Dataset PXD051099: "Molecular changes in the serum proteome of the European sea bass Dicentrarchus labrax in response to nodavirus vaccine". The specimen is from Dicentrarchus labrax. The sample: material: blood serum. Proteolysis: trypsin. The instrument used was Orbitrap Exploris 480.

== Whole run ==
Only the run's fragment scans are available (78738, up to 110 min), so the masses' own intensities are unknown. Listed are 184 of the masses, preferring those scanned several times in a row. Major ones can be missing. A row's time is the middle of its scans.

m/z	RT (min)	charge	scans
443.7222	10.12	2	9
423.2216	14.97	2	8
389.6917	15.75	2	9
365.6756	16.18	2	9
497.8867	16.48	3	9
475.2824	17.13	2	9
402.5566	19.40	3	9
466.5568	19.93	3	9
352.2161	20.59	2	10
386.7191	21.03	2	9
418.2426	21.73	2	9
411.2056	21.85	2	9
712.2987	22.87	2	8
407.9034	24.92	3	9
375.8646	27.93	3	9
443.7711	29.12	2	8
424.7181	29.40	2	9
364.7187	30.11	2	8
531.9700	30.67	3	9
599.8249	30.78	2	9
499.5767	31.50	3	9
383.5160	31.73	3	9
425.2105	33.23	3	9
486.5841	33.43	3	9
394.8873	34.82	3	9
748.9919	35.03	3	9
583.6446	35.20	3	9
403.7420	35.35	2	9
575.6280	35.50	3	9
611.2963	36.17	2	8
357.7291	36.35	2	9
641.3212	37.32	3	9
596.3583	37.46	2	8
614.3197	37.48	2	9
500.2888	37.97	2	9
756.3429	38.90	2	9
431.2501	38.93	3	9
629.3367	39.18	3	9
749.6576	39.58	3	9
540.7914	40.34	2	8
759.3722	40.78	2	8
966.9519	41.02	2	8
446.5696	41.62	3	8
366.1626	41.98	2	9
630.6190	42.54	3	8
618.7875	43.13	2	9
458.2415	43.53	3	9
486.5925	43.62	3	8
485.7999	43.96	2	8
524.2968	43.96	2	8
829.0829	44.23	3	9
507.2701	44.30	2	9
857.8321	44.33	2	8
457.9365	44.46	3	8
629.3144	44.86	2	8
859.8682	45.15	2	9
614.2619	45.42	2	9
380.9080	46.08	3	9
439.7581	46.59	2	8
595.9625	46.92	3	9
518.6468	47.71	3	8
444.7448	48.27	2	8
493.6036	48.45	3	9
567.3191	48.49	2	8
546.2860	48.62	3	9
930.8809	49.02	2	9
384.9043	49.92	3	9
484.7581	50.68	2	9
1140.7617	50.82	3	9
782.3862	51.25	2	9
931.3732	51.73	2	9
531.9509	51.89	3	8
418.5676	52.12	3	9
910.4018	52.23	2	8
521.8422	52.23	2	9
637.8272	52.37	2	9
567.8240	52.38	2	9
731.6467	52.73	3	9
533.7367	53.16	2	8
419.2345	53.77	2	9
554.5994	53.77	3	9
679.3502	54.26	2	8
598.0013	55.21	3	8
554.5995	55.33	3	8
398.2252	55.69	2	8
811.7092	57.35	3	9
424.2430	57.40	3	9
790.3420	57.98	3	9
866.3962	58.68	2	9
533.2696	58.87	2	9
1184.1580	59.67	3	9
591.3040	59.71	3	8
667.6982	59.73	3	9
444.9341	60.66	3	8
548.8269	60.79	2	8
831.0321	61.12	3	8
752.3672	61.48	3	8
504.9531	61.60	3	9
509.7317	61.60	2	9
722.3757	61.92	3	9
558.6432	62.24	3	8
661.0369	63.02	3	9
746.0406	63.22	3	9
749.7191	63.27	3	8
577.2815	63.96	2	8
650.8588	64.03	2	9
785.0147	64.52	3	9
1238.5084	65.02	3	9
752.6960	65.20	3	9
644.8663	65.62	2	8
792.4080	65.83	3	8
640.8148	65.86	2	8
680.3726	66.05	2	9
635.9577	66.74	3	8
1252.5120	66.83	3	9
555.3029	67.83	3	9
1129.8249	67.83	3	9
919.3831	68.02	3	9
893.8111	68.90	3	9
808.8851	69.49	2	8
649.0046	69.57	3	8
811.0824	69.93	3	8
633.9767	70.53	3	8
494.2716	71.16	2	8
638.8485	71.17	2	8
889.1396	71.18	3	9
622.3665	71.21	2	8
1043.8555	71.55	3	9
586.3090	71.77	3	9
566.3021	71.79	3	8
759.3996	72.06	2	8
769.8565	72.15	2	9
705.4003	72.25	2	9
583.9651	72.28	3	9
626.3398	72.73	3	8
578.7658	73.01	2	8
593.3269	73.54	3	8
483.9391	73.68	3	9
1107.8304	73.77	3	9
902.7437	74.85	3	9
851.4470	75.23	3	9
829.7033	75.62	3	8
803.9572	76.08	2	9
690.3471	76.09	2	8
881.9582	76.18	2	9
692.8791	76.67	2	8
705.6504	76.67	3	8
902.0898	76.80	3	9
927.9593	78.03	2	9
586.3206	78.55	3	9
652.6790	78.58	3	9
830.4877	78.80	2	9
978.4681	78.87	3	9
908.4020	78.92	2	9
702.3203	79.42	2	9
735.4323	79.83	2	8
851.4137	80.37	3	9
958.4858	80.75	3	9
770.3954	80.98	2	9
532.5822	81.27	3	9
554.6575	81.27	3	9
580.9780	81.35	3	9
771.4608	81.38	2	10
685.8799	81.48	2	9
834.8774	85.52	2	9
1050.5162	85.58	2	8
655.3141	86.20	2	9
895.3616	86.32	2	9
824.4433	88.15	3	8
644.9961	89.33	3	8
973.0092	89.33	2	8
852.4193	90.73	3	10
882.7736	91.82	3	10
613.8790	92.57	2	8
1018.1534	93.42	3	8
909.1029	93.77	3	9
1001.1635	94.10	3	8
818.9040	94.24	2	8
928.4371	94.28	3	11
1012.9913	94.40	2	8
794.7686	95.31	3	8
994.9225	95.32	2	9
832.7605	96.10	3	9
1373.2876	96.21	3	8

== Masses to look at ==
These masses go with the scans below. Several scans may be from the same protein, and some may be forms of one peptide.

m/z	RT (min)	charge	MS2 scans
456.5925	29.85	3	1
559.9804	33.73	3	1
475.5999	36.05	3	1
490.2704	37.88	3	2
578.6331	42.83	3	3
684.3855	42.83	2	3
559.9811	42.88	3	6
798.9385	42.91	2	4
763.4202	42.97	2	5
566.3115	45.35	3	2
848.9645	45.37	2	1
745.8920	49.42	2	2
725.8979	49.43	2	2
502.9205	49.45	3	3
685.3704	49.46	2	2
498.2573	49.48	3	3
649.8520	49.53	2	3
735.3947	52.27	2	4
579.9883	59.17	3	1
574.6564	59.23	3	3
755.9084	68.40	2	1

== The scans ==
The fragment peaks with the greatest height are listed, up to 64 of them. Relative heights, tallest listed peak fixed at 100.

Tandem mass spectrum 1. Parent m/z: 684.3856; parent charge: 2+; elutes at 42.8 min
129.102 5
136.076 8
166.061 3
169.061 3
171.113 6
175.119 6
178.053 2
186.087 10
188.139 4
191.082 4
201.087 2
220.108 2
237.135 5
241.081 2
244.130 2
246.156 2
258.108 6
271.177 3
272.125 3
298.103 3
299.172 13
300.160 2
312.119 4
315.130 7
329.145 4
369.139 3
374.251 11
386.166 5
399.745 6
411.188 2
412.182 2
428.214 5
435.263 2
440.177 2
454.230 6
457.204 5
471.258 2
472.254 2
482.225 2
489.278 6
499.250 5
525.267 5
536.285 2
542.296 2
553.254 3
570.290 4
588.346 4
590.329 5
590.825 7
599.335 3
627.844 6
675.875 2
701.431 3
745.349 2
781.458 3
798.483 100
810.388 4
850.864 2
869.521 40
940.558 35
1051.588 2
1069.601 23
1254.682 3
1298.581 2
Leading candidate: LGQEAAPLVDKAR (0.99)
From: Apolipoprotein A-II (apoa2, A0A8C4DAE6)
Peak assignments:
798.483 y7
869.521 y8
940.558 y9
1069.601 y10
299.172 b3
374.251 y3
186.087 int(GQ)
315.130 int(GQE)
590.825 y11-NH3++
258.108 int(QE)
399.745 y7++
489.278 y4
627.844 y12++
175.119 y1
171.113 b2
590.329 y11-H2O++
428.214 b4
386.166 int(GQEA)
499.250 b5
570.290 b6
329.145 int(QEA)
588.346 y5
781.458 y7-NH3
1254.682 y12
701.431 y6
271.177 a3
599.335 y11++
272.125 int(EAA)
542.296 a6
1051.588 y10-H2O
435.263 y8++
482.225 b5-NH3
675.875 parent-NH3++
244.130 int(DK)
471.258 a5
246.156 y2
201.087 int(EA)
472.254 y4-NH3
411.188 b4-NH3

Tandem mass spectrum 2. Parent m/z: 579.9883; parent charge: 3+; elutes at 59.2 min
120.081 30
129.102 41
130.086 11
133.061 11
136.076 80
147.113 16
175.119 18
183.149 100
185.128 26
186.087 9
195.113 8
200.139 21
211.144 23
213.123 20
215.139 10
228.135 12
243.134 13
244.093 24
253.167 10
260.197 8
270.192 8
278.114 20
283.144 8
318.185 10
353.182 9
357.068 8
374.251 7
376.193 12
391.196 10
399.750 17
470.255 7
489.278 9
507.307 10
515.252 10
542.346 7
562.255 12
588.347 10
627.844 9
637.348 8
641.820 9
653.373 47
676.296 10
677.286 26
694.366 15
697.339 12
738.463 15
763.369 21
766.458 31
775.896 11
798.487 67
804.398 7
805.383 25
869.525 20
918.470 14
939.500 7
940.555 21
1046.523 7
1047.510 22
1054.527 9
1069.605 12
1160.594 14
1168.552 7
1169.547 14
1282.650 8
Compared with scan 1, the neutral mass is about 370.19 Da heavier. The peaks in common include scan 1's y4, y5, y7, y7++, y8, y9, y10 and y12++.
Leading candidate: (ac)-VATGLGQEAAPLVDKAR (0.85)
From: Apolipoprotein A-II (apoa2, A0A8C4DAE6)
Peak assignments:
798.487 y7
185.128 a2
940.555 y9
869.525 y8
213.123 b2
175.119 y1
399.750 y7++
228.135 int(GLG)
1069.605 y10
588.347 y5
489.278 y4
627.844 y12++
353.182 b4-H2O
195.113 b2-H2O
374.251 y3

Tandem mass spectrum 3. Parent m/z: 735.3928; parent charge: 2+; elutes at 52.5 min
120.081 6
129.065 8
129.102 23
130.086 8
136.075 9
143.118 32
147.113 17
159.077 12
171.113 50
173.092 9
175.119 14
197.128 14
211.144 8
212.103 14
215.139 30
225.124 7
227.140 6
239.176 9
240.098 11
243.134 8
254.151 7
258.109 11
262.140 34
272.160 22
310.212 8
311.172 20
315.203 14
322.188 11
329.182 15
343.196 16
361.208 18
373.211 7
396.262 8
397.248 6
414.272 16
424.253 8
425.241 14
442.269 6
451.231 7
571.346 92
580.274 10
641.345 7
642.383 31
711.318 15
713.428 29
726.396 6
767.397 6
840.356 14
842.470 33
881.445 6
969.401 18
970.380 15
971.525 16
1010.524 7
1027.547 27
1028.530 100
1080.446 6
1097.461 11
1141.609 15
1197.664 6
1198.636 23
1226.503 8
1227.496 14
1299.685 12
Leading candidate: VATGLGQ(deam)EAAPLVDK (0.95)
From: Apolipoprotein A-II (apoa2, A0A8C4DAE6)
Peak assignments:
1028.530 y10
571.346 y5
171.113 b2
262.140 y2
842.470 y8
143.118 a2
642.383 y6
713.428 y7
129.102 y1-H2O
1198.636 y12
272.160 b3
311.172 b4-H2O
361.208 y3
147.113 y1
414.272 a5
343.196 y3-H2O
329.182 b4
1141.609 y11
425.241 int(PLVD)
1299.685 y13
159.077 int(TG)
173.092 int(AT)
211.144 int(PL)
424.253 b5-H2O
310.212 int(PLV)
130.086 y1-NH3
254.151 b3-H2O
1010.524 y10-H2O
641.345 y13-H2O++
442.269 b5
726.396 parent-H2O++
881.445 b10-H2O

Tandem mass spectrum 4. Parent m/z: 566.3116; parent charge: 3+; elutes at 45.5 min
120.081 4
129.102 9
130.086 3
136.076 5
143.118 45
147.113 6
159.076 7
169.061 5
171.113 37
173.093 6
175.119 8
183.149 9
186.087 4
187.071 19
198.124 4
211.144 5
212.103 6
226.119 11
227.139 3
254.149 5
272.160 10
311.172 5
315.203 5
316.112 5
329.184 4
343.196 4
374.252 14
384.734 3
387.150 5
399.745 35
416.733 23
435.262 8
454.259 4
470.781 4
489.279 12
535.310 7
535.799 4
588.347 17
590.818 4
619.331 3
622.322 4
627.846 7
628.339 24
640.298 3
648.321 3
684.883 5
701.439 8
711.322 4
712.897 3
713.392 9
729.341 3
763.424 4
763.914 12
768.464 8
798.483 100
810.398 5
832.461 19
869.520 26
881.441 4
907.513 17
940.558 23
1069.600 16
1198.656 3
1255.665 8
Compared with scan 3, this peptide measures about 227.14 Da heavier. The peaks in common include that scan's b2, b3 and b4. Moved by the same mass: that scan's y1 to 374.252 (y3 here), y2 to 489.279 (y4 here), y3 to 588.347 (y5 here), y5 to 798.483 (y7 here), y6 to 869.520 (y8 here).
Leading candidate: VATGLGQ(deam)EAAPLVDKAR (0.95)
From: Apolipoprotein A-II (apoa2, A0A8C4DAE6)
Peak assignments:
798.483 y7
143.118 a2
171.113 b2
399.745 y7++
869.520 y8
628.339 b7
940.558 y9
187.071 int(GQ(deam))
588.347 y5
1069.600 y10
374.252 y3
489.279 y4
763.914 y15++
272.160 b3
713.392 y14++
183.149 int(PL-CO)
435.262 y8++
175.119 y1
1255.665 y12
701.439 y6
159.076 int(TG)
535.310 y10++
173.093 int(AT)
810.398 b9-H2O
316.112 int(GQ(deam)E)
387.150 int(GQ(deam)EA)
684.883 y13++
254.149 b3-H2O
311.172 b4-H2O
211.144 int(PL)
470.781 y9++
590.818 y11-H2O++
343.196 int(VDK)
881.441 b10-H2O
329.184 b4
619.331 y12-H2O++
1198.656 y11

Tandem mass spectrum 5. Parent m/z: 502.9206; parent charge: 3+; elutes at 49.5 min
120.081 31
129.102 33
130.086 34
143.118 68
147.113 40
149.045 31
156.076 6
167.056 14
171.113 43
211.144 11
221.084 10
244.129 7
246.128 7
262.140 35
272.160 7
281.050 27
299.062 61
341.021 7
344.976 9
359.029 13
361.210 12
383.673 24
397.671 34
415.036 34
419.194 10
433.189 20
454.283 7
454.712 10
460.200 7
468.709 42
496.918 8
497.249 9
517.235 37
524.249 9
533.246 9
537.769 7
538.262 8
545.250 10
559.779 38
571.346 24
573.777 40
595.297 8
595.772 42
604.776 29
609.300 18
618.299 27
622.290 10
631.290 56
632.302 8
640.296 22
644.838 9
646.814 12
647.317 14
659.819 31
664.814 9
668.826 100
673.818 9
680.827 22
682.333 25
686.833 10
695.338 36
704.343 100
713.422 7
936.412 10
Against scan 3, the neutral mass is about 36.97 Da heavier. Shared peaks include scan 3's b2, b3, y1, y2, y3, y5 and y7.
Leading candidate: VATGLGQEAAPLVDK, carrying a calcium ion in place of two protons (+37.947 Da) at an undetermined site (0.90)
From: Apolipoprotein A-II (apoa2, A0A8C4DAE6)
Peak assignments:
668.826 y13++
704.343 y14++
143.118 a2
171.113 b2
147.113 y1
695.338 y14-H2O++
262.140 y2
130.086 y1-NH3
129.102 y1-H2O
659.819 y13-H2O++
618.299 y12++
571.346 y5
609.300 y12-H2O++
361.210 y3
211.144 int(PL)
936.412 b10
524.249 y10-H2O++
533.246 y10++
497.249 parent-NH3+++
496.918 parent-H2O+++
244.129 y2-H2O
272.160 b3
713.422 y7

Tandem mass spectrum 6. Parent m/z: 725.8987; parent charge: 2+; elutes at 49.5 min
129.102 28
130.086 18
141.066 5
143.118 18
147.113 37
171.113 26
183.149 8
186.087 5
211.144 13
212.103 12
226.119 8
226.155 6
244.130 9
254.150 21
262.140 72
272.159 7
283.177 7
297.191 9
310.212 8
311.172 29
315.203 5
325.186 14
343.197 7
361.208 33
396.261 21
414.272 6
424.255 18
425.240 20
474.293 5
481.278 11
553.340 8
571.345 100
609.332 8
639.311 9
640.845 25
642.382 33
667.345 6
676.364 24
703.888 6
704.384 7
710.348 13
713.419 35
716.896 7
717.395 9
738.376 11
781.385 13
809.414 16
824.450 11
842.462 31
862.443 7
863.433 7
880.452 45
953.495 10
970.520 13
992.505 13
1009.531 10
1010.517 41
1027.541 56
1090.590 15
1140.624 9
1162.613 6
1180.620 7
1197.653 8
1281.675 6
Relative to scan 3, this peptide measures about 18.99 Da lighter. Recurring here: scan 3's b2, y1, y2, y3, y5, y6, y7 and y8.
Leading candidate: VAT(-h2o)GLGQEAAPLVDK (0.85)
From: Apolipoprotein A-II (apoa2, A0A8C4DAE6)
Peak assignments:
571.345 y5
262.140 y2
1027.541 y10
880.452 b10
1010.517 y10-NH3
147.113 y1
713.419 y7
361.208 y3
642.382 y6
842.462 y8
311.172 b4
129.102 y1-H2O
171.113 b2
640.845 y13++
676.364 y14++
396.261 a5
254.150 b3
425.240 int(PLVD)
424.255 b5
143.118 a2
130.086 y1-NH3
809.414 b9
1090.590 b12
325.186 int(AT(-h2o)GL)
211.144 int(PL)
970.520 y9
212.103 int(AT(-h2o)G)
738.376 b8
481.278 b6
824.450 y8-H2O
953.495 y9-NH3
1009.531 y10-H2O
1140.624 y11
717.395 parent-H2O++ M+1
244.130 y2-H2O
310.212 int(PLV)
1197.653 y12
609.332 b7
183.149 int(PL-CO)
553.340 y5-H2O
283.177 a4
1180.620 y12-NH3
343.197 y3-H2O
863.433 b10-NH3
862.443 b10-H2O
716.896 parent-H2O++
226.155 a3
186.087 int(GQ)
474.293 y4
141.066 int(T(-h2o)G)

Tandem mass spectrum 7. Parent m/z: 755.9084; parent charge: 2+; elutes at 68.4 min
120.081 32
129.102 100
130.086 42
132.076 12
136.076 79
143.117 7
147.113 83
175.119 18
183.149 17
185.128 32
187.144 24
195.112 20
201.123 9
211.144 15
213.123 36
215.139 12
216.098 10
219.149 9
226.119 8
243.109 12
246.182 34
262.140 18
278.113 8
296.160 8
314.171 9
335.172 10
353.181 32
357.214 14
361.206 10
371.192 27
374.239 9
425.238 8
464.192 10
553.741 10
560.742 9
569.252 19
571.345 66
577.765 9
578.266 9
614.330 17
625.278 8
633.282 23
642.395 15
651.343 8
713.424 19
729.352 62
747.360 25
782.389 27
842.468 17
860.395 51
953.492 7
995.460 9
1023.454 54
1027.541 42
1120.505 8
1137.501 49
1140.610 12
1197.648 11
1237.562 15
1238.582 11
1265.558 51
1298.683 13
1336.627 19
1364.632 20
Relative to scan 2, this peptide measures about 227.14 Da lighter. Shared peaks include scan 2's b2. Shifted by that mass: that scan's y3 to 147.113 (y1 here), y4 to 262.140 (y2 here), y5 to 361.206 (y3 here), y7 to 571.345 (y5 here), y9 to 713.424 (y7 here).
Leading candidate: (ac)-VATGLGQEAAPLVDK (0.85)
From: Apolipoprotein A-II (apoa2, A0A8C4DAE6)
Peak assignments:
129.102 y1-H2O
147.113 y1
571.345 y5
130.086 y1-NH3
1027.541 y10
213.123 b2
353.181 b4-H2O
185.128 a2
371.192 b4
195.112 b2-H2O
713.424 y7
262.140 y2
842.468 y8
357.214 y7++
1298.683 y13
1197.648 y12
361.206 y3
314.171 b3
425.238 int(PLVD)
651.343 b7-H2O
296.160 b3-H2O
953.492 y9-NH3

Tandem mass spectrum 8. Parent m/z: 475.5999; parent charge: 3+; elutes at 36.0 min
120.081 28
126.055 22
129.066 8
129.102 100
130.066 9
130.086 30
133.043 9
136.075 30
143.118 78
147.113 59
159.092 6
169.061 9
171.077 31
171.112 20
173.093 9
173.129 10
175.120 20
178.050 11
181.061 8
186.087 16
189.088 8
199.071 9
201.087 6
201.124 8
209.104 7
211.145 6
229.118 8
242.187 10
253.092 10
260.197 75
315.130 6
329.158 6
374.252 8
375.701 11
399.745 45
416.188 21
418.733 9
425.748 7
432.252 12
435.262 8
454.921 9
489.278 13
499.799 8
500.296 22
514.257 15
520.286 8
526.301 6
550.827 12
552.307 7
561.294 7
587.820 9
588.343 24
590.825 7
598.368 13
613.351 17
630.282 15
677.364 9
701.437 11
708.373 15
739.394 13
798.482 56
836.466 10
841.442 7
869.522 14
Against scan 1, the neutral mass is about 57.02 Da heavier. Shared peaks include that scan's y3, y4, y5, y6, y7, y7++, y8 and y8++.
Leading candidate: GLGQEAAPLVDKAR (0.99)
From: Apolipoprotein A-II (apoa2, A0A8C4DAE6)
Peak assignments:
143.118 a2
798.482 y7
399.745 y7++
588.343 y5
175.120 y1
171.112 b2
869.522 y8
489.278 y4
701.437 y6
435.262 y8++
374.252 y3
590.825 y11-NH3++
315.130 int(GQE)
526.301 y10-H2O++

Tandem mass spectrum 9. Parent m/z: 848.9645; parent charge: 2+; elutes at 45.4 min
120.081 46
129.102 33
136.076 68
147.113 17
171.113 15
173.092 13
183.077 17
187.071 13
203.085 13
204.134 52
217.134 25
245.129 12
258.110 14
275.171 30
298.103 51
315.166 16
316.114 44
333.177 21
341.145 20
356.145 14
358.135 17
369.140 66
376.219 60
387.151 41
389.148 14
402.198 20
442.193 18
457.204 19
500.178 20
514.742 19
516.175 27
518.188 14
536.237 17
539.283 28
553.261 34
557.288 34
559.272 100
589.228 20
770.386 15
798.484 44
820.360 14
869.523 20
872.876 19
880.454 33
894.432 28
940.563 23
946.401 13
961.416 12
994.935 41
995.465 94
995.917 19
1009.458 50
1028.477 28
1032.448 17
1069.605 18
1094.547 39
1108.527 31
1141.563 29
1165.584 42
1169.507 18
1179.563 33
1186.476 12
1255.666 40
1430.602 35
The same neutral mass as scan 4, in a different charge state and at about the same time. Shared peaks include scan 4's b2, y7, y8, y9, y10 and y12.
Leading candidate: VATGLGQ(deam)EAAPLVDKAR (0.90)
From: Apolipoprotein A-II (apoa2, A0A8C4DAE6)
Peak assignments:
798.484 y7
1255.666 y12
940.563 y9
869.523 y8
1069.605 y10
171.113 b2

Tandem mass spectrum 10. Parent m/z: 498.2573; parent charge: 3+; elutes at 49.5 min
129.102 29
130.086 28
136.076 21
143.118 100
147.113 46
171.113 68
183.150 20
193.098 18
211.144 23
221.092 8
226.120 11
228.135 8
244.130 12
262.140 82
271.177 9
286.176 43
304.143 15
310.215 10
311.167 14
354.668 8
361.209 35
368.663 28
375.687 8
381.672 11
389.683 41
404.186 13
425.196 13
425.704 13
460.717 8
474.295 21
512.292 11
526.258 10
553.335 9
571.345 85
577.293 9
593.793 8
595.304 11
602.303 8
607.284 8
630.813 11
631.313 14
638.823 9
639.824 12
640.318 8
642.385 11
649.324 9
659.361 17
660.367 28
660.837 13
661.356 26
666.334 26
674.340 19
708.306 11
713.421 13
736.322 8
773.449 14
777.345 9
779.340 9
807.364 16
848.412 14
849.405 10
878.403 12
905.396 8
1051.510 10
Relative to scan 5, the neutral mass is about 13.99 Da lighter. Recurring here: scan 5's b2, y1, y2, y3, y5 and y7. Shifted by that mass, divided by the ion's charge: that scan's y10++ to 526.258.
Leading candidate: VATGLGQEAAPLVDK, carrying an aluminium ion in place of three protons (+23.958 Da) at an undetermined site (0.90)
From: Apolipoprotein A-II (apoa2, A0A8C4DAE6)
Peak assignments:
143.118 a2
571.345 y5
262.140 y2
171.113 b2
147.113 y1
286.176 y5++
361.209 y3
129.102 y1-H2O
130.086 y1-NH3
211.144 int(PL)
474.295 y4
183.150 int(PL-CO)
848.412 y8-H2O
311.167 b4-H2O
425.196 y8-NH3++
713.421 y7
244.130 y2-H2O
642.385 y6
526.258 y10++
310.215 int(PLV)
1051.510 y10
849.405 y8-NH3
553.335 y5-H2O
602.303 y12-H2O++
905.396 b10-NH3
228.135 int(GLG)

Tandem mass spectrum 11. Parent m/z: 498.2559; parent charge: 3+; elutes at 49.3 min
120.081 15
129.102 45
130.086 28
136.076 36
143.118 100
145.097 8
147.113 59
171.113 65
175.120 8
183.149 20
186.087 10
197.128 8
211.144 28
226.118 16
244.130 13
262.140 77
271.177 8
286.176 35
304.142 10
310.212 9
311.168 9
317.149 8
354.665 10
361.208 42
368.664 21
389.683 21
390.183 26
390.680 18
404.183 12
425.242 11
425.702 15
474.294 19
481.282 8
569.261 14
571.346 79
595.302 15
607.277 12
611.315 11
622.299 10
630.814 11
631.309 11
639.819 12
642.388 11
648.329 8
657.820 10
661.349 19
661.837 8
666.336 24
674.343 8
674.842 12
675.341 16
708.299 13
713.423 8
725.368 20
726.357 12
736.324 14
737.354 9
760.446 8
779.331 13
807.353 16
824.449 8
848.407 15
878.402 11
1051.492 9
Same precursor as scan 10 and at about the same time. The peaks in common include scan 10's y2, y3, y4, y5, y5++, y6, y7 and y10.
Leading candidate: VATGLGQEAAPLVDK with an aluminium ion in place of three protons (+23.958 Da) (unlocalised) (0.90)
From: Apolipoprotein A-II (apoa2, A0A8C4DAE6)
Peak assignments:
143.118 a2
571.346 y5
262.140 y2
171.113 b2
147.113 y1
129.102 y1-H2O
361.208 y3
286.176 y5++
130.086 y1-NH3
211.144 int(PL)
183.149 int(PL-CO)
474.294 y4
848.407 y8-H2O
244.130 y2-H2O
642.388 y6
611.315 y12++
425.242 int(PLVD)
186.087 int(GQ)
310.212 int(PLV)
1051.492 y10
311.168 b4-H2O
713.423 y7
481.282 b6-H2O
661.837 y13++

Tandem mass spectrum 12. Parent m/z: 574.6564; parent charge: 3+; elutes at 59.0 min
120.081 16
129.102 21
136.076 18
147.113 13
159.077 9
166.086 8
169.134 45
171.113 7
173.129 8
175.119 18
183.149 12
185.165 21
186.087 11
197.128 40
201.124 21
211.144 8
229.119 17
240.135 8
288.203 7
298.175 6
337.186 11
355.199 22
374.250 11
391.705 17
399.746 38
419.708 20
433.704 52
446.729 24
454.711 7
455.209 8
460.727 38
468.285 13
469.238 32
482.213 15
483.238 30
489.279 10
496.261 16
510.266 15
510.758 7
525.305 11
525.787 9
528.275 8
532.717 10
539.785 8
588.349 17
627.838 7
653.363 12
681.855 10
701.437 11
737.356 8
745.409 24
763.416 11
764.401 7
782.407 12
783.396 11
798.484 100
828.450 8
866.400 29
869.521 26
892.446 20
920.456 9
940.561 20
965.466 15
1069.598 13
Against scan 2, the neutral mass is about 16.00 Da lighter. Recurring here: that scan's y4, y5, y7, y7++, y8, y9, y10 and y12++. Moved by the same mass: scan 2's b2 to 197.128.
Leading candidate: (+26)-VATGLGQEAAPLVDKAR (0.85)
From: Apolipoprotein A-II (apoa2, A0A8C4DAE6)
Peak assignments:
798.484 y7
169.134 a2
197.128 b2
399.746 y7++
869.521 y8
355.199 b4
940.561 y9
175.119 y1
588.349 y5
1069.598 y10
468.285 b5
183.149 int(PL-CO)
782.407 b8
653.363 b7
525.305 b6
337.186 b4-H2O
763.416 y15++
374.250 y3
186.087 int(GQ)
701.437 y6
489.279 y4
159.077 int(TG)
240.135 int(AAP)
211.144 int(PL)
764.401 b8-H2O
627.838 y12++
171.113 int(GL)
298.175 b3

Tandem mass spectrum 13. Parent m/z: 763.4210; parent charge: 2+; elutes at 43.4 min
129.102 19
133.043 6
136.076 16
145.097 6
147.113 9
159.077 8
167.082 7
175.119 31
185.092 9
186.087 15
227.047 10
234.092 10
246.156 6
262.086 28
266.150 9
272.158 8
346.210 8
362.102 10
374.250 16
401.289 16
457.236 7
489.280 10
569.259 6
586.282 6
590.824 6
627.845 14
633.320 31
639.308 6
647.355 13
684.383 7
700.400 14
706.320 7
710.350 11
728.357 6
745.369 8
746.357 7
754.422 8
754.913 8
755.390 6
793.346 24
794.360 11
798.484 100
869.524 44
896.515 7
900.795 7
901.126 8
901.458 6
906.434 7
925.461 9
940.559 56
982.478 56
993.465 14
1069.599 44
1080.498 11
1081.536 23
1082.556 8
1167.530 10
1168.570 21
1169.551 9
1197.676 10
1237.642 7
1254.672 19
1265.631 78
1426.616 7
Relative to scan 8, the neutral mass is about 101.05 Da heavier. Shared peaks include that scan's y1, y3, y4, y7 and y8. Moved by the same mass: that scan's b2 to 272.158 (b3 here).
Leading candidate: TGLGQEAAPLVDKAR (0.99)
From: Apolipoprotein A-II (apoa2, A0A8C4DAE6)
Peak assignments:
798.484 y7
940.559 y9
869.524 y8
1069.599 y10
175.119 y1
1254.672 y12
374.250 y3
186.087 int(GQ)
627.845 y12++
710.350 b8-H2O
1197.676 y11
489.280 y4
754.913 parent-NH3++
754.422 parent-H2O++
159.077 b2
272.158 b3
457.236 b5
684.383 y13++
1237.642 y12-NH3
639.308 b7-H2O
586.282 b6
590.824 y11-NH3++
728.357 b8
246.156 y2
569.259 b6-NH3

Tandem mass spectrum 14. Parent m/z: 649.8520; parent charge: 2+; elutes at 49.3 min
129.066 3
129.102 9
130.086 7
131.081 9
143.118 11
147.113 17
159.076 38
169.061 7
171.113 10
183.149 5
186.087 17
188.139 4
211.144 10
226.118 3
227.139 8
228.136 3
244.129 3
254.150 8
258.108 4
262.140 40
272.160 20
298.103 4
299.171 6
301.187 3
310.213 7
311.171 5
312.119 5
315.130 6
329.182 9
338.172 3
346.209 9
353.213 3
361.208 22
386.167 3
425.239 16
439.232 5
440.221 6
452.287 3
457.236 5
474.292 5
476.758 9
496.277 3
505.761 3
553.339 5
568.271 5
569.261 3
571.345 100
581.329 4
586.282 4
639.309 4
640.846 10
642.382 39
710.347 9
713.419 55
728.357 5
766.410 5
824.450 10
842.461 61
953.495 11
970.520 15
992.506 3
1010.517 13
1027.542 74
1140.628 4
Compared with scan 13, this peptide measures about 227.14 Da lighter. Recurring here: scan 13's b2, b3, b5, b6 and b8. Moved by the same mass: scan 13's y3 to 147.113 (y1 here), y4 to 262.140 (y2 here), y7 to 571.345 (y5 here), y8 to 642.382 (y6 here), y9 to 713.419 (y7 here).
Leading candidate: TGLGQEAAPLVDK (0.99)
From: Apolipoprotein A-II (apoa2, A0A8C4DAE6)
Peak assignments:
571.345 y5
1027.542 y10
842.461 y8
713.419 y7
262.140 y2
642.382 y6
159.076 b2
361.208 y3
272.160 b3
147.113 y1
186.087 int(GQ)
425.239 int(PLVD)
970.520 y9
1010.517 y10-NH3
953.495 y9-NH3
143.118 int(GL-CO)
211.144 int(PL)
640.846 parent-H2O++
171.113 int(GL)
824.450 y8-H2O
131.081 a2
129.102 y1-H2O
329.182 b4
476.758 y9-H2O++
710.347 b8-H2O
254.150 b3-H2O
310.213 int(PLV)
130.086 y1-NH3
315.130 int(GQE)
299.171 int(LGQ)
553.339 y5-H2O
728.357 b8
457.236 b5
439.232 b5-H2O
183.149 int(PL-CO)
568.271 b6-H2O
474.292 y4
311.171 b4-H2O
639.309 b7-H2O
258.108 int(QE)
1140.628 y11
586.282 b6
301.187 a4
569.261 b6-NH3
386.167 int(GQEA)
505.761 y10-NH3++
244.129 y2-H2O
228.136 int(GLG)

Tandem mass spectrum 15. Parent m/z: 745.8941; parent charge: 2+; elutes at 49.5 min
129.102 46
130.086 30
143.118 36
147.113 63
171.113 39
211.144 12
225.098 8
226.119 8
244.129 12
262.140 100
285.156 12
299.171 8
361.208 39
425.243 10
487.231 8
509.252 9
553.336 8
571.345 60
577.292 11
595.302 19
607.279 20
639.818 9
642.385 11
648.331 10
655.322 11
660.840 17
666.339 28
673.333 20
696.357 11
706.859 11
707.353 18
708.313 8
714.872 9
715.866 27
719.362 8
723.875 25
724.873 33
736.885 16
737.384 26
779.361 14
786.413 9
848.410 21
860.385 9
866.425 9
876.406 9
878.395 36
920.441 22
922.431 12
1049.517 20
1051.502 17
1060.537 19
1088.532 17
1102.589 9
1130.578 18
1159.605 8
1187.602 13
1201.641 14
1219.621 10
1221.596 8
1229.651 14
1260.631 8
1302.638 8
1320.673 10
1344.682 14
Compared with scan 11, this peptide measures about 1.97 Da lighter. Shared peaks include that scan's b2, y1, y2, y3, y5 and y6. Moved by the same mass, divided by the ion's charge: scan 11's y10 to 1049.517, y13++ to 660.840.
Leading candidate: VATGLGQEAAPLVDK, carrying a sodium ion in place of a proton (+21.982 Da) at an undetermined site (0.90)
From: Apolipoprotein A-II (apoa2, A0A8C4DAE6)
Peak assignments:
262.140 y2
147.113 y1
571.345 y5
129.102 y1-H2O
361.208 y3
171.113 b2
143.118 a2
130.086 y1-NH3
737.384 parent-NH3++
920.441 b10
1049.517 y10
1130.578 b12
660.840 y13++
736.885 parent-H2O++
1344.682 b14
1229.651 b13
211.144 int(PL)
244.129 y2-H2O
642.385 y6
696.357 y14++
1320.673 y13
1219.621 y12
425.243 int(PLVD)
1102.589 a12
299.171 int(LGQ)
553.336 y5-H2O

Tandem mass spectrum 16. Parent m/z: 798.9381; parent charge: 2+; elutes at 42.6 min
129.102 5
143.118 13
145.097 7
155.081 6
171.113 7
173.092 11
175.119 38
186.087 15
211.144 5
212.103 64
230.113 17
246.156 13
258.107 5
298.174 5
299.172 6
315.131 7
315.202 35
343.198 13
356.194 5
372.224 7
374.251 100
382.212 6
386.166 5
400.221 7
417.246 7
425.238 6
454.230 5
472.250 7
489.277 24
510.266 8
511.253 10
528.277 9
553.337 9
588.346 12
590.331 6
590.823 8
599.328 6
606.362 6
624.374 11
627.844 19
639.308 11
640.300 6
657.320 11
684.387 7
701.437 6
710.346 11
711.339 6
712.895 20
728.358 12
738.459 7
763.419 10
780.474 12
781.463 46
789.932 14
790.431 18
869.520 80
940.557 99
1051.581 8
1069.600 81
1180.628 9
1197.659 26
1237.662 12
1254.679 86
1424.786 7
Against scan 13, this peptide measures about 71.03 Da heavier. Recurring here: that scan's y4, y8, y9, y10, y11, y12, y12++ and y13++. Moved by the same mass: that scan's b2 to 230.113 (b3 here), b3 to 343.198 (b4 here), b5 to 528.277 (b6 here), b6 to 657.320 (b7 here).
Leading candidate: ATGLGQEAAPLVDKAR (0.99)
From: Apolipoprotein A-II (apoa2, A0A8C4DAE6)
Peak assignments:
374.251 y3
940.557 y9
1254.679 y12
1069.600 y10
869.520 y8
212.103 b3-H2O
781.463 y7-NH3
175.119 y1
315.202 a4
1197.659 y11
489.277 y4
712.895 y14++
627.844 y12++
790.431 parent-NH3++
230.113 b3
186.087 int(GQ)
789.932 parent-H2O++
343.198 b4
246.156 y2
143.118 int(GL-CO)
1237.662 y12-NH3
728.358 b8
780.474 y7-H2O
588.346 y5
710.346 b8-H2O
639.308 b7-H2O
657.320 b7
173.092 b2
624.374 int(PLVDKA)
511.253 b6-NH3
763.419 y15++
553.337 int(PLVDK)
528.277 b6
1180.628 y11-NH3
510.266 b6-H2O
590.823 y11-NH3++
1051.581 y10-H2O
171.113 int(GL)
684.387 y13++
315.131 int(GQE)
472.250 y4-NH3
400.221 b5
372.224 a5
1424.786 y14
145.097 a2
425.238 int(PLVD)
382.212 b5-H2O
299.172 int(LGQ)
599.328 y11++
701.437 y6
155.081 b2-H2O
590.331 y11-H2O++
211.144 int(PL)
386.166 int(GQEA)
356.194 int(GLGQ)
258.107 int(QE)

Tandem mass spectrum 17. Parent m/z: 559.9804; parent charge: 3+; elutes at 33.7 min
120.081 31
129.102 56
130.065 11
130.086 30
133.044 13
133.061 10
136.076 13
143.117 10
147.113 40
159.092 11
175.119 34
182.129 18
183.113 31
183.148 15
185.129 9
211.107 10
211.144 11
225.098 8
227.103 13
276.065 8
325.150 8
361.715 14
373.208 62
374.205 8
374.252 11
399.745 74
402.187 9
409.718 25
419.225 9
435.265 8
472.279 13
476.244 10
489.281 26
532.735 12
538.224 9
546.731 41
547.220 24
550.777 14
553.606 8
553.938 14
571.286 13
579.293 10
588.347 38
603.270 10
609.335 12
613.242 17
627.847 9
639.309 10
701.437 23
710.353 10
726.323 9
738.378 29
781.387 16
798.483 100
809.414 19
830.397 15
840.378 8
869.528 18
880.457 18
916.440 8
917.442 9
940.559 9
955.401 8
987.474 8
Against scan 6, the neutral mass is about 227.14 Da heavier. The peaks in common include scan 6's b7, b8, b9 and b10. Shifted by that mass: that scan's y1 to 374.252 (y3 here), y2 to 489.281 (y4 here), y3 to 588.347 (y5 here), y4 to 701.437 (y6 here), y5 to 798.483 (y7 here).
Leading candidate: VAT(-h2o)GLGQEAAPLVDKAR (0.80)
From: Apolipoprotein A-II (apoa2, A0A8C4DAE6), if the peptide is right
Peak assignments:
798.483 y7
399.745 y7++
588.347 y5
175.119 y1
738.378 b8
489.281 y4
701.437 y6
809.414 b9
880.457 b10
869.528 y8
609.335 b7
374.252 y3
143.117 a2
627.847 y12++
940.559 y9
435.265 y8++

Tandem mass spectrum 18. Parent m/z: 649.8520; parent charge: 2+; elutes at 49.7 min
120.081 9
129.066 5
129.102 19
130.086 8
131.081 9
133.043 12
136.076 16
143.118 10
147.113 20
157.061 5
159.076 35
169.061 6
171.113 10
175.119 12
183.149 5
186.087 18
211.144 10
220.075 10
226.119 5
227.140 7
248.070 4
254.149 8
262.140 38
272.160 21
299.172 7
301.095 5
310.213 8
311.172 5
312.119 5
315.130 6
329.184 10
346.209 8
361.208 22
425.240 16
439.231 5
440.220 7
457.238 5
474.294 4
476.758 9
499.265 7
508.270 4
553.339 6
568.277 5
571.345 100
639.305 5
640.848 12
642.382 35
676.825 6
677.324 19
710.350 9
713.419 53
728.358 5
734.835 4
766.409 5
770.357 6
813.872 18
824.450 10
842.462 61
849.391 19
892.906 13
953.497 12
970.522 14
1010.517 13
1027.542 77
The same precursor as scan 14 and at about the same time. Shared peaks include scan 14's y3, y4, y5, y6, y7, y8, y9 and y10.
Leading candidate: TGLGQEAAPLVDK (0.99)
From: Apolipoprotein A-II (apoa2, A0A8C4DAE6)
Peak assignments:
571.345 y5
1027.542 y10
842.462 y8
713.419 y7
262.140 y2
642.382 y6
159.076 b2
361.208 y3
272.160 b3
147.113 y1
129.102 y1-H2O
186.087 int(GQ)
425.240 int(PLVD)
970.522 y9
1010.517 y10-NH3
953.497 y9-NH3
640.848 parent-H2O++
171.113 int(GL)
143.118 int(GL-CO)
824.450 y8-H2O
329.184 b4
211.144 int(PL)
476.758 y9-H2O++
131.081 a2
710.350 b8-H2O
130.086 y1-NH3
254.149 b3-H2O
310.213 int(PLV)
299.172 int(LGQ)
553.339 y5-H2O
315.130 int(GQE)
183.149 int(PL-CO)
728.358 b8
457.238 b5
568.277 b6-H2O
439.231 b5-H2O
311.172 b4-H2O
639.305 b7-H2O
474.294 y4

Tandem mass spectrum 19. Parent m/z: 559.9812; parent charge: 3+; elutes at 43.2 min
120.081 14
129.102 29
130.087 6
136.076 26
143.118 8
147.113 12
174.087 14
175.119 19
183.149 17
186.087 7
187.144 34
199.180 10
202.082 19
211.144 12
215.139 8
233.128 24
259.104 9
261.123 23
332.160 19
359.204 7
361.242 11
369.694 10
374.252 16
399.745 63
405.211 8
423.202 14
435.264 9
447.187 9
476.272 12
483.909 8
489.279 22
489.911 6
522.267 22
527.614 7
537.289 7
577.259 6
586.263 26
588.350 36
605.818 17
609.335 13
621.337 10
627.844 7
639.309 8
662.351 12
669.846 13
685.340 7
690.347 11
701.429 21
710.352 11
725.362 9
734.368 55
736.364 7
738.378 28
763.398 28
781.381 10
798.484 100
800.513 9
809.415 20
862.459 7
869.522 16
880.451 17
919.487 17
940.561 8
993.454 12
Relative to scan 6, the neutral mass is about 227.14 Da heavier. Recurring here: that scan's b7, b8, b9 and b10. Moved by the same mass: that scan's y1 to 374.252 (y3 here), y2 to 489.279 (y4 here), y3 to 588.350 (y5 here), y4 to 701.429 (y6 here), y5 to 798.484 (y7 here).
Leading candidate: VAT(-h2o)GLGQEAAPLVDKAR (0.80)
From: Apolipoprotein A-II (apoa2, A0A8C4DAE6), if the peptide is right
Peak assignments:
798.484 y7
399.745 y7++
588.350 y5
738.378 b8
489.279 y4
701.429 y6
809.415 b9
175.119 y1
880.451 b10
374.252 y3
869.522 y8
609.335 b7
435.264 y8++
940.561 y9
143.118 a2
627.844 y12++

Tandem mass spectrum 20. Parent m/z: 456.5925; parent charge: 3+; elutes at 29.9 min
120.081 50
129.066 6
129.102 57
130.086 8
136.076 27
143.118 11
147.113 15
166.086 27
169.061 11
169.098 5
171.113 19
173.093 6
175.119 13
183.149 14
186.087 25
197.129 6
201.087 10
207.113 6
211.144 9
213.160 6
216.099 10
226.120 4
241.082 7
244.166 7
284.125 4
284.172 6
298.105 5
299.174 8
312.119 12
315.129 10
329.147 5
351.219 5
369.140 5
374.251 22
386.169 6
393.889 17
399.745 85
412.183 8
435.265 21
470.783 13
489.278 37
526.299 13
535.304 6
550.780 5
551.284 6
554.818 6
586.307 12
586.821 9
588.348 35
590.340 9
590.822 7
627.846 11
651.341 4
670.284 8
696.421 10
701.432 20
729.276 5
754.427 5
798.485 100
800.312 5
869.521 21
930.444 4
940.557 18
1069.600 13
Same neutral mass as scan 1, in a different charge state, but 13 min earlier. The peaks in common include scan 1's y6, y7, y7++, y8, y8++, y9, y10 and y12++.
Leading candidate: LGQEAAPLVDKAR (0.99)
From: Apolipoprotein A-II (apoa2, A0A8C4DAE6)
Peak assignments:
798.485 y7
399.745 y7++
489.278 y4
588.348 y5
186.087 int(GQ)
374.251 y3
435.265 y8++
869.521 y8
701.432 y6
171.113 b2
940.557 y9
183.149 int(PL-CO)
470.783 y9++
175.119 y1
1069.600 y10
526.299 y10-H2O++
627.846 y12++
143.118 a2
315.129 int(GQE)
201.087 int(EA)
211.144 int(PL)
299.174 b3
590.822 y11-NH3++
213.160 int(LV)
386.169 int(GQEA)
535.304 y10++
173.093 int(EA-CO)
351.219 y6++
169.098 int(AP)
329.147 int(QEA)

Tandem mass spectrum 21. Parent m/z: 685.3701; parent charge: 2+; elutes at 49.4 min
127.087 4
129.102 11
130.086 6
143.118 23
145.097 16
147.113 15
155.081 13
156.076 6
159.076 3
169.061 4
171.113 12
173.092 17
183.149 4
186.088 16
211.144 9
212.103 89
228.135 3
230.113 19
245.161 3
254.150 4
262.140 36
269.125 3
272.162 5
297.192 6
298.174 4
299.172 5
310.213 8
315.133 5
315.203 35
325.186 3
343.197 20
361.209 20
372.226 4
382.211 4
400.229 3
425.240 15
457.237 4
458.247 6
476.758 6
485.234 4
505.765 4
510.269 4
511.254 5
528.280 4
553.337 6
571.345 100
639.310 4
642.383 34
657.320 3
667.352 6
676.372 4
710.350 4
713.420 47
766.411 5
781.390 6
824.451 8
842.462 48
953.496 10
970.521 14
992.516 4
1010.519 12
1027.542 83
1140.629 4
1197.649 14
Against scan 14, this peptide measures about 71.04 Da heavier. The peaks in common include that scan's y3, y5, y6, y7, y8, y9, y10 and y11. Moved by the same mass: scan 14's b2 to 230.113 (b3 here), b3 to 343.197 (b4 here), b5 to 528.280 (b6 here), b6 to 657.320 (b7 here).
Leading candidate: ATGLGQEAAPLVDK (0.99)
From: Apolipoprotein A-II (apoa2, A0A8C4DAE6)
Peak assignments:
571.345 y5
212.103 b3-H2O
1027.542 y10
842.462 y8
713.420 y7
262.140 y2
315.203 a4
642.383 y6
143.118 int(GL-CO)
343.197 b4
361.209 y3
230.113 b3
173.092 b2
145.097 a2
186.088 int(GQ)
425.240 int(PLVD)
147.113 y1
1197.649 y12
970.521 y9
155.081 b2-H2O
171.113 int(GL)
1010.519 y10-NH3
129.102 y1-H2O
953.496 y9-NH3
211.144 int(PL)
824.451 y8-H2O
310.213 int(PLV)
553.337 y5-H2O
781.390 b9-H2O
130.086 y1-NH3
476.758 y9-H2O++
299.172 int(LGQ)
272.162 int(TGL)
315.133 int(GQE)
511.254 b6-NH3
1140.629 y11
183.149 int(PL-CO)
710.350 b8-H2O
510.269 b6-H2O
639.310 b7-H2O
382.211 b5-H2O
528.280 b6
505.765 y10-NH3++
254.150 int(TGL-H2O)
657.320 b7
325.186 b4-H2O
228.135 int(GLG)
159.076 int(TG)

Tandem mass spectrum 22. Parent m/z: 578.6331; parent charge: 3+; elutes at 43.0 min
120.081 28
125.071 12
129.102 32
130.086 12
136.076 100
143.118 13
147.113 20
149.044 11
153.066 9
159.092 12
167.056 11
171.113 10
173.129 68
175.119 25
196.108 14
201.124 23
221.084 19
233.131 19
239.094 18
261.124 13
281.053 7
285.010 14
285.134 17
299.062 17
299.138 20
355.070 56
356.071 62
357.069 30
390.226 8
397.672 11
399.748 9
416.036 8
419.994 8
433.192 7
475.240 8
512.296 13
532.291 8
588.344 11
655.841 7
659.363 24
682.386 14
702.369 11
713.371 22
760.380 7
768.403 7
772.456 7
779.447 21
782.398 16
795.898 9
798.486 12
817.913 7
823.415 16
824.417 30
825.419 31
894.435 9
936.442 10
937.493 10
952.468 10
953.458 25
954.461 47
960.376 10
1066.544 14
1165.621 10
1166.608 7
Leading candidate: VATGLGQEAAPLVDKAR + a calcium ion in place of two protons (+37.947 Da) (site open) (0.40)
From: Apolipoprotein A-II (apoa2, A0A8C4DAE6), if the peptide is right
Peak assignments:
175.119 y1
782.398 y15++
143.118 a2
798.486 y7
588.344 y5
171.113 b2
399.748 y7++
817.913 y16++

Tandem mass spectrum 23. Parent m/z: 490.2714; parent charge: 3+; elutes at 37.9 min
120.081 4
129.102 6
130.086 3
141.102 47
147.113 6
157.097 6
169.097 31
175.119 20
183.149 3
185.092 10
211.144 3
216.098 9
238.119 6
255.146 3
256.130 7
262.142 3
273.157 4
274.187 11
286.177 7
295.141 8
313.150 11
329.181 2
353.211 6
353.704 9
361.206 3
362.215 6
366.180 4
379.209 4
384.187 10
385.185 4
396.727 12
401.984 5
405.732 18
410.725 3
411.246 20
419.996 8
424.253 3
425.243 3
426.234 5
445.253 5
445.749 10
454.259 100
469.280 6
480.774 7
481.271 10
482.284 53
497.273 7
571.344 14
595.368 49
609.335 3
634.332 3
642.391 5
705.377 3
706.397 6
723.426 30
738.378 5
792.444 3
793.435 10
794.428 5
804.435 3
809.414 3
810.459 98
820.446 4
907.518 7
Compared with scan 3, this peptide measures about 0.98 Da lighter. Shared peaks include that scan's b4, y1, y2, y3, y5 and y6.
Leading candidate: VATGLGQEAAPLVDK (0.90)
From: Apolipoprotein A-II (apoa2, A0A8C4DAE6)
Peak assignments:
571.344 y5
481.271 b6-H2O
286.177 y5++
129.102 y1-H2O
147.113 y1
738.378 b8-H2O
642.391 y6
424.253 b5-H2O
609.335 b7-H2O
361.206 y3
130.086 y1-NH3
262.142 y2
809.414 b9-H2O
329.181 b4

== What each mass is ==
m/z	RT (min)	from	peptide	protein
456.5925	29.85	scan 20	LGQEAAPLVDKAR	apoa2
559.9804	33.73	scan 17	VAT(-h2o)GLGQEAAPLVDKAR (uncertain)	apoa2, if the peptide is right
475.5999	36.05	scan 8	GLGQEAAPLVDKAR	apoa2
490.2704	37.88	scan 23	VATGLGQEAAPLVDK	apoa2
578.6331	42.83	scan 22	VATGLGQEAAPLVDKAR + a calcium ion in place of two protons (+37.947 Da) (site open) (only a guess)	apoa2, if the peptide is right
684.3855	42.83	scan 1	LGQEAAPLVDKAR	apoa2
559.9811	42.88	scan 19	VAT(-h2o)GLGQEAAPLVDKAR (uncertain)	apoa2, if the peptide is right
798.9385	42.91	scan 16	ATGLGQEAAPLVDKAR	apoa2
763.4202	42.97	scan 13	TGLGQEAAPLVDKAR	apoa2
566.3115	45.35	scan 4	VATGLGQ(deam)EAAPLVDKAR	apoa2
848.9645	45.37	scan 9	VATGLGQ(deam)EAAPLVDKAR	apoa2
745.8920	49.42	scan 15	VATGLGQEAAPLVDK with a sodium ion in place of a proton (+21.982 Da) (unlocalised)	apoa2
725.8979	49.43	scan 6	VAT(-h2o)GLGQEAAPLVDK	apoa2
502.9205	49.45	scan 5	VATGLGQEAAPLVDK with a calcium ion in place of two protons (+37.947 Da) (unlocalised)	apoa2
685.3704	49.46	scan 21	ATGLGQEAAPLVDK	apoa2
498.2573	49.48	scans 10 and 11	VATGLGQEAAPLVDK, carrying an aluminium ion in place of three protons (+23.958 Da) at an undetermined site	apoa2
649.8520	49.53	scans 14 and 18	TGLGQEAAPLVDK	apoa2
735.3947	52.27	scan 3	VATGLGQ(deam)EAAPLVDK	apoa2
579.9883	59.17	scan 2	(ac)-VATGLGQEAAPLVDKAR	apoa2
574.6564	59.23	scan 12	(+26)-VATGLGQEAAPLVDKAR	apoa2
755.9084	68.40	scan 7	(ac)-VATGLGQEAAPLVDK	apoa2

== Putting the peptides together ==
- Scans 1, 2, 3, 4, 5, 6, 7, 8, 9, 10, 11, 12, 13, 14, 15, 16, 18, 20, 21 and 23: 8 peptides of Apolipoprotein A-II (apoa2, A0A8C4DAE6). These scans cover residues 90-106 of its 143 residues. Scans 17, 19 and 22 may belong here too.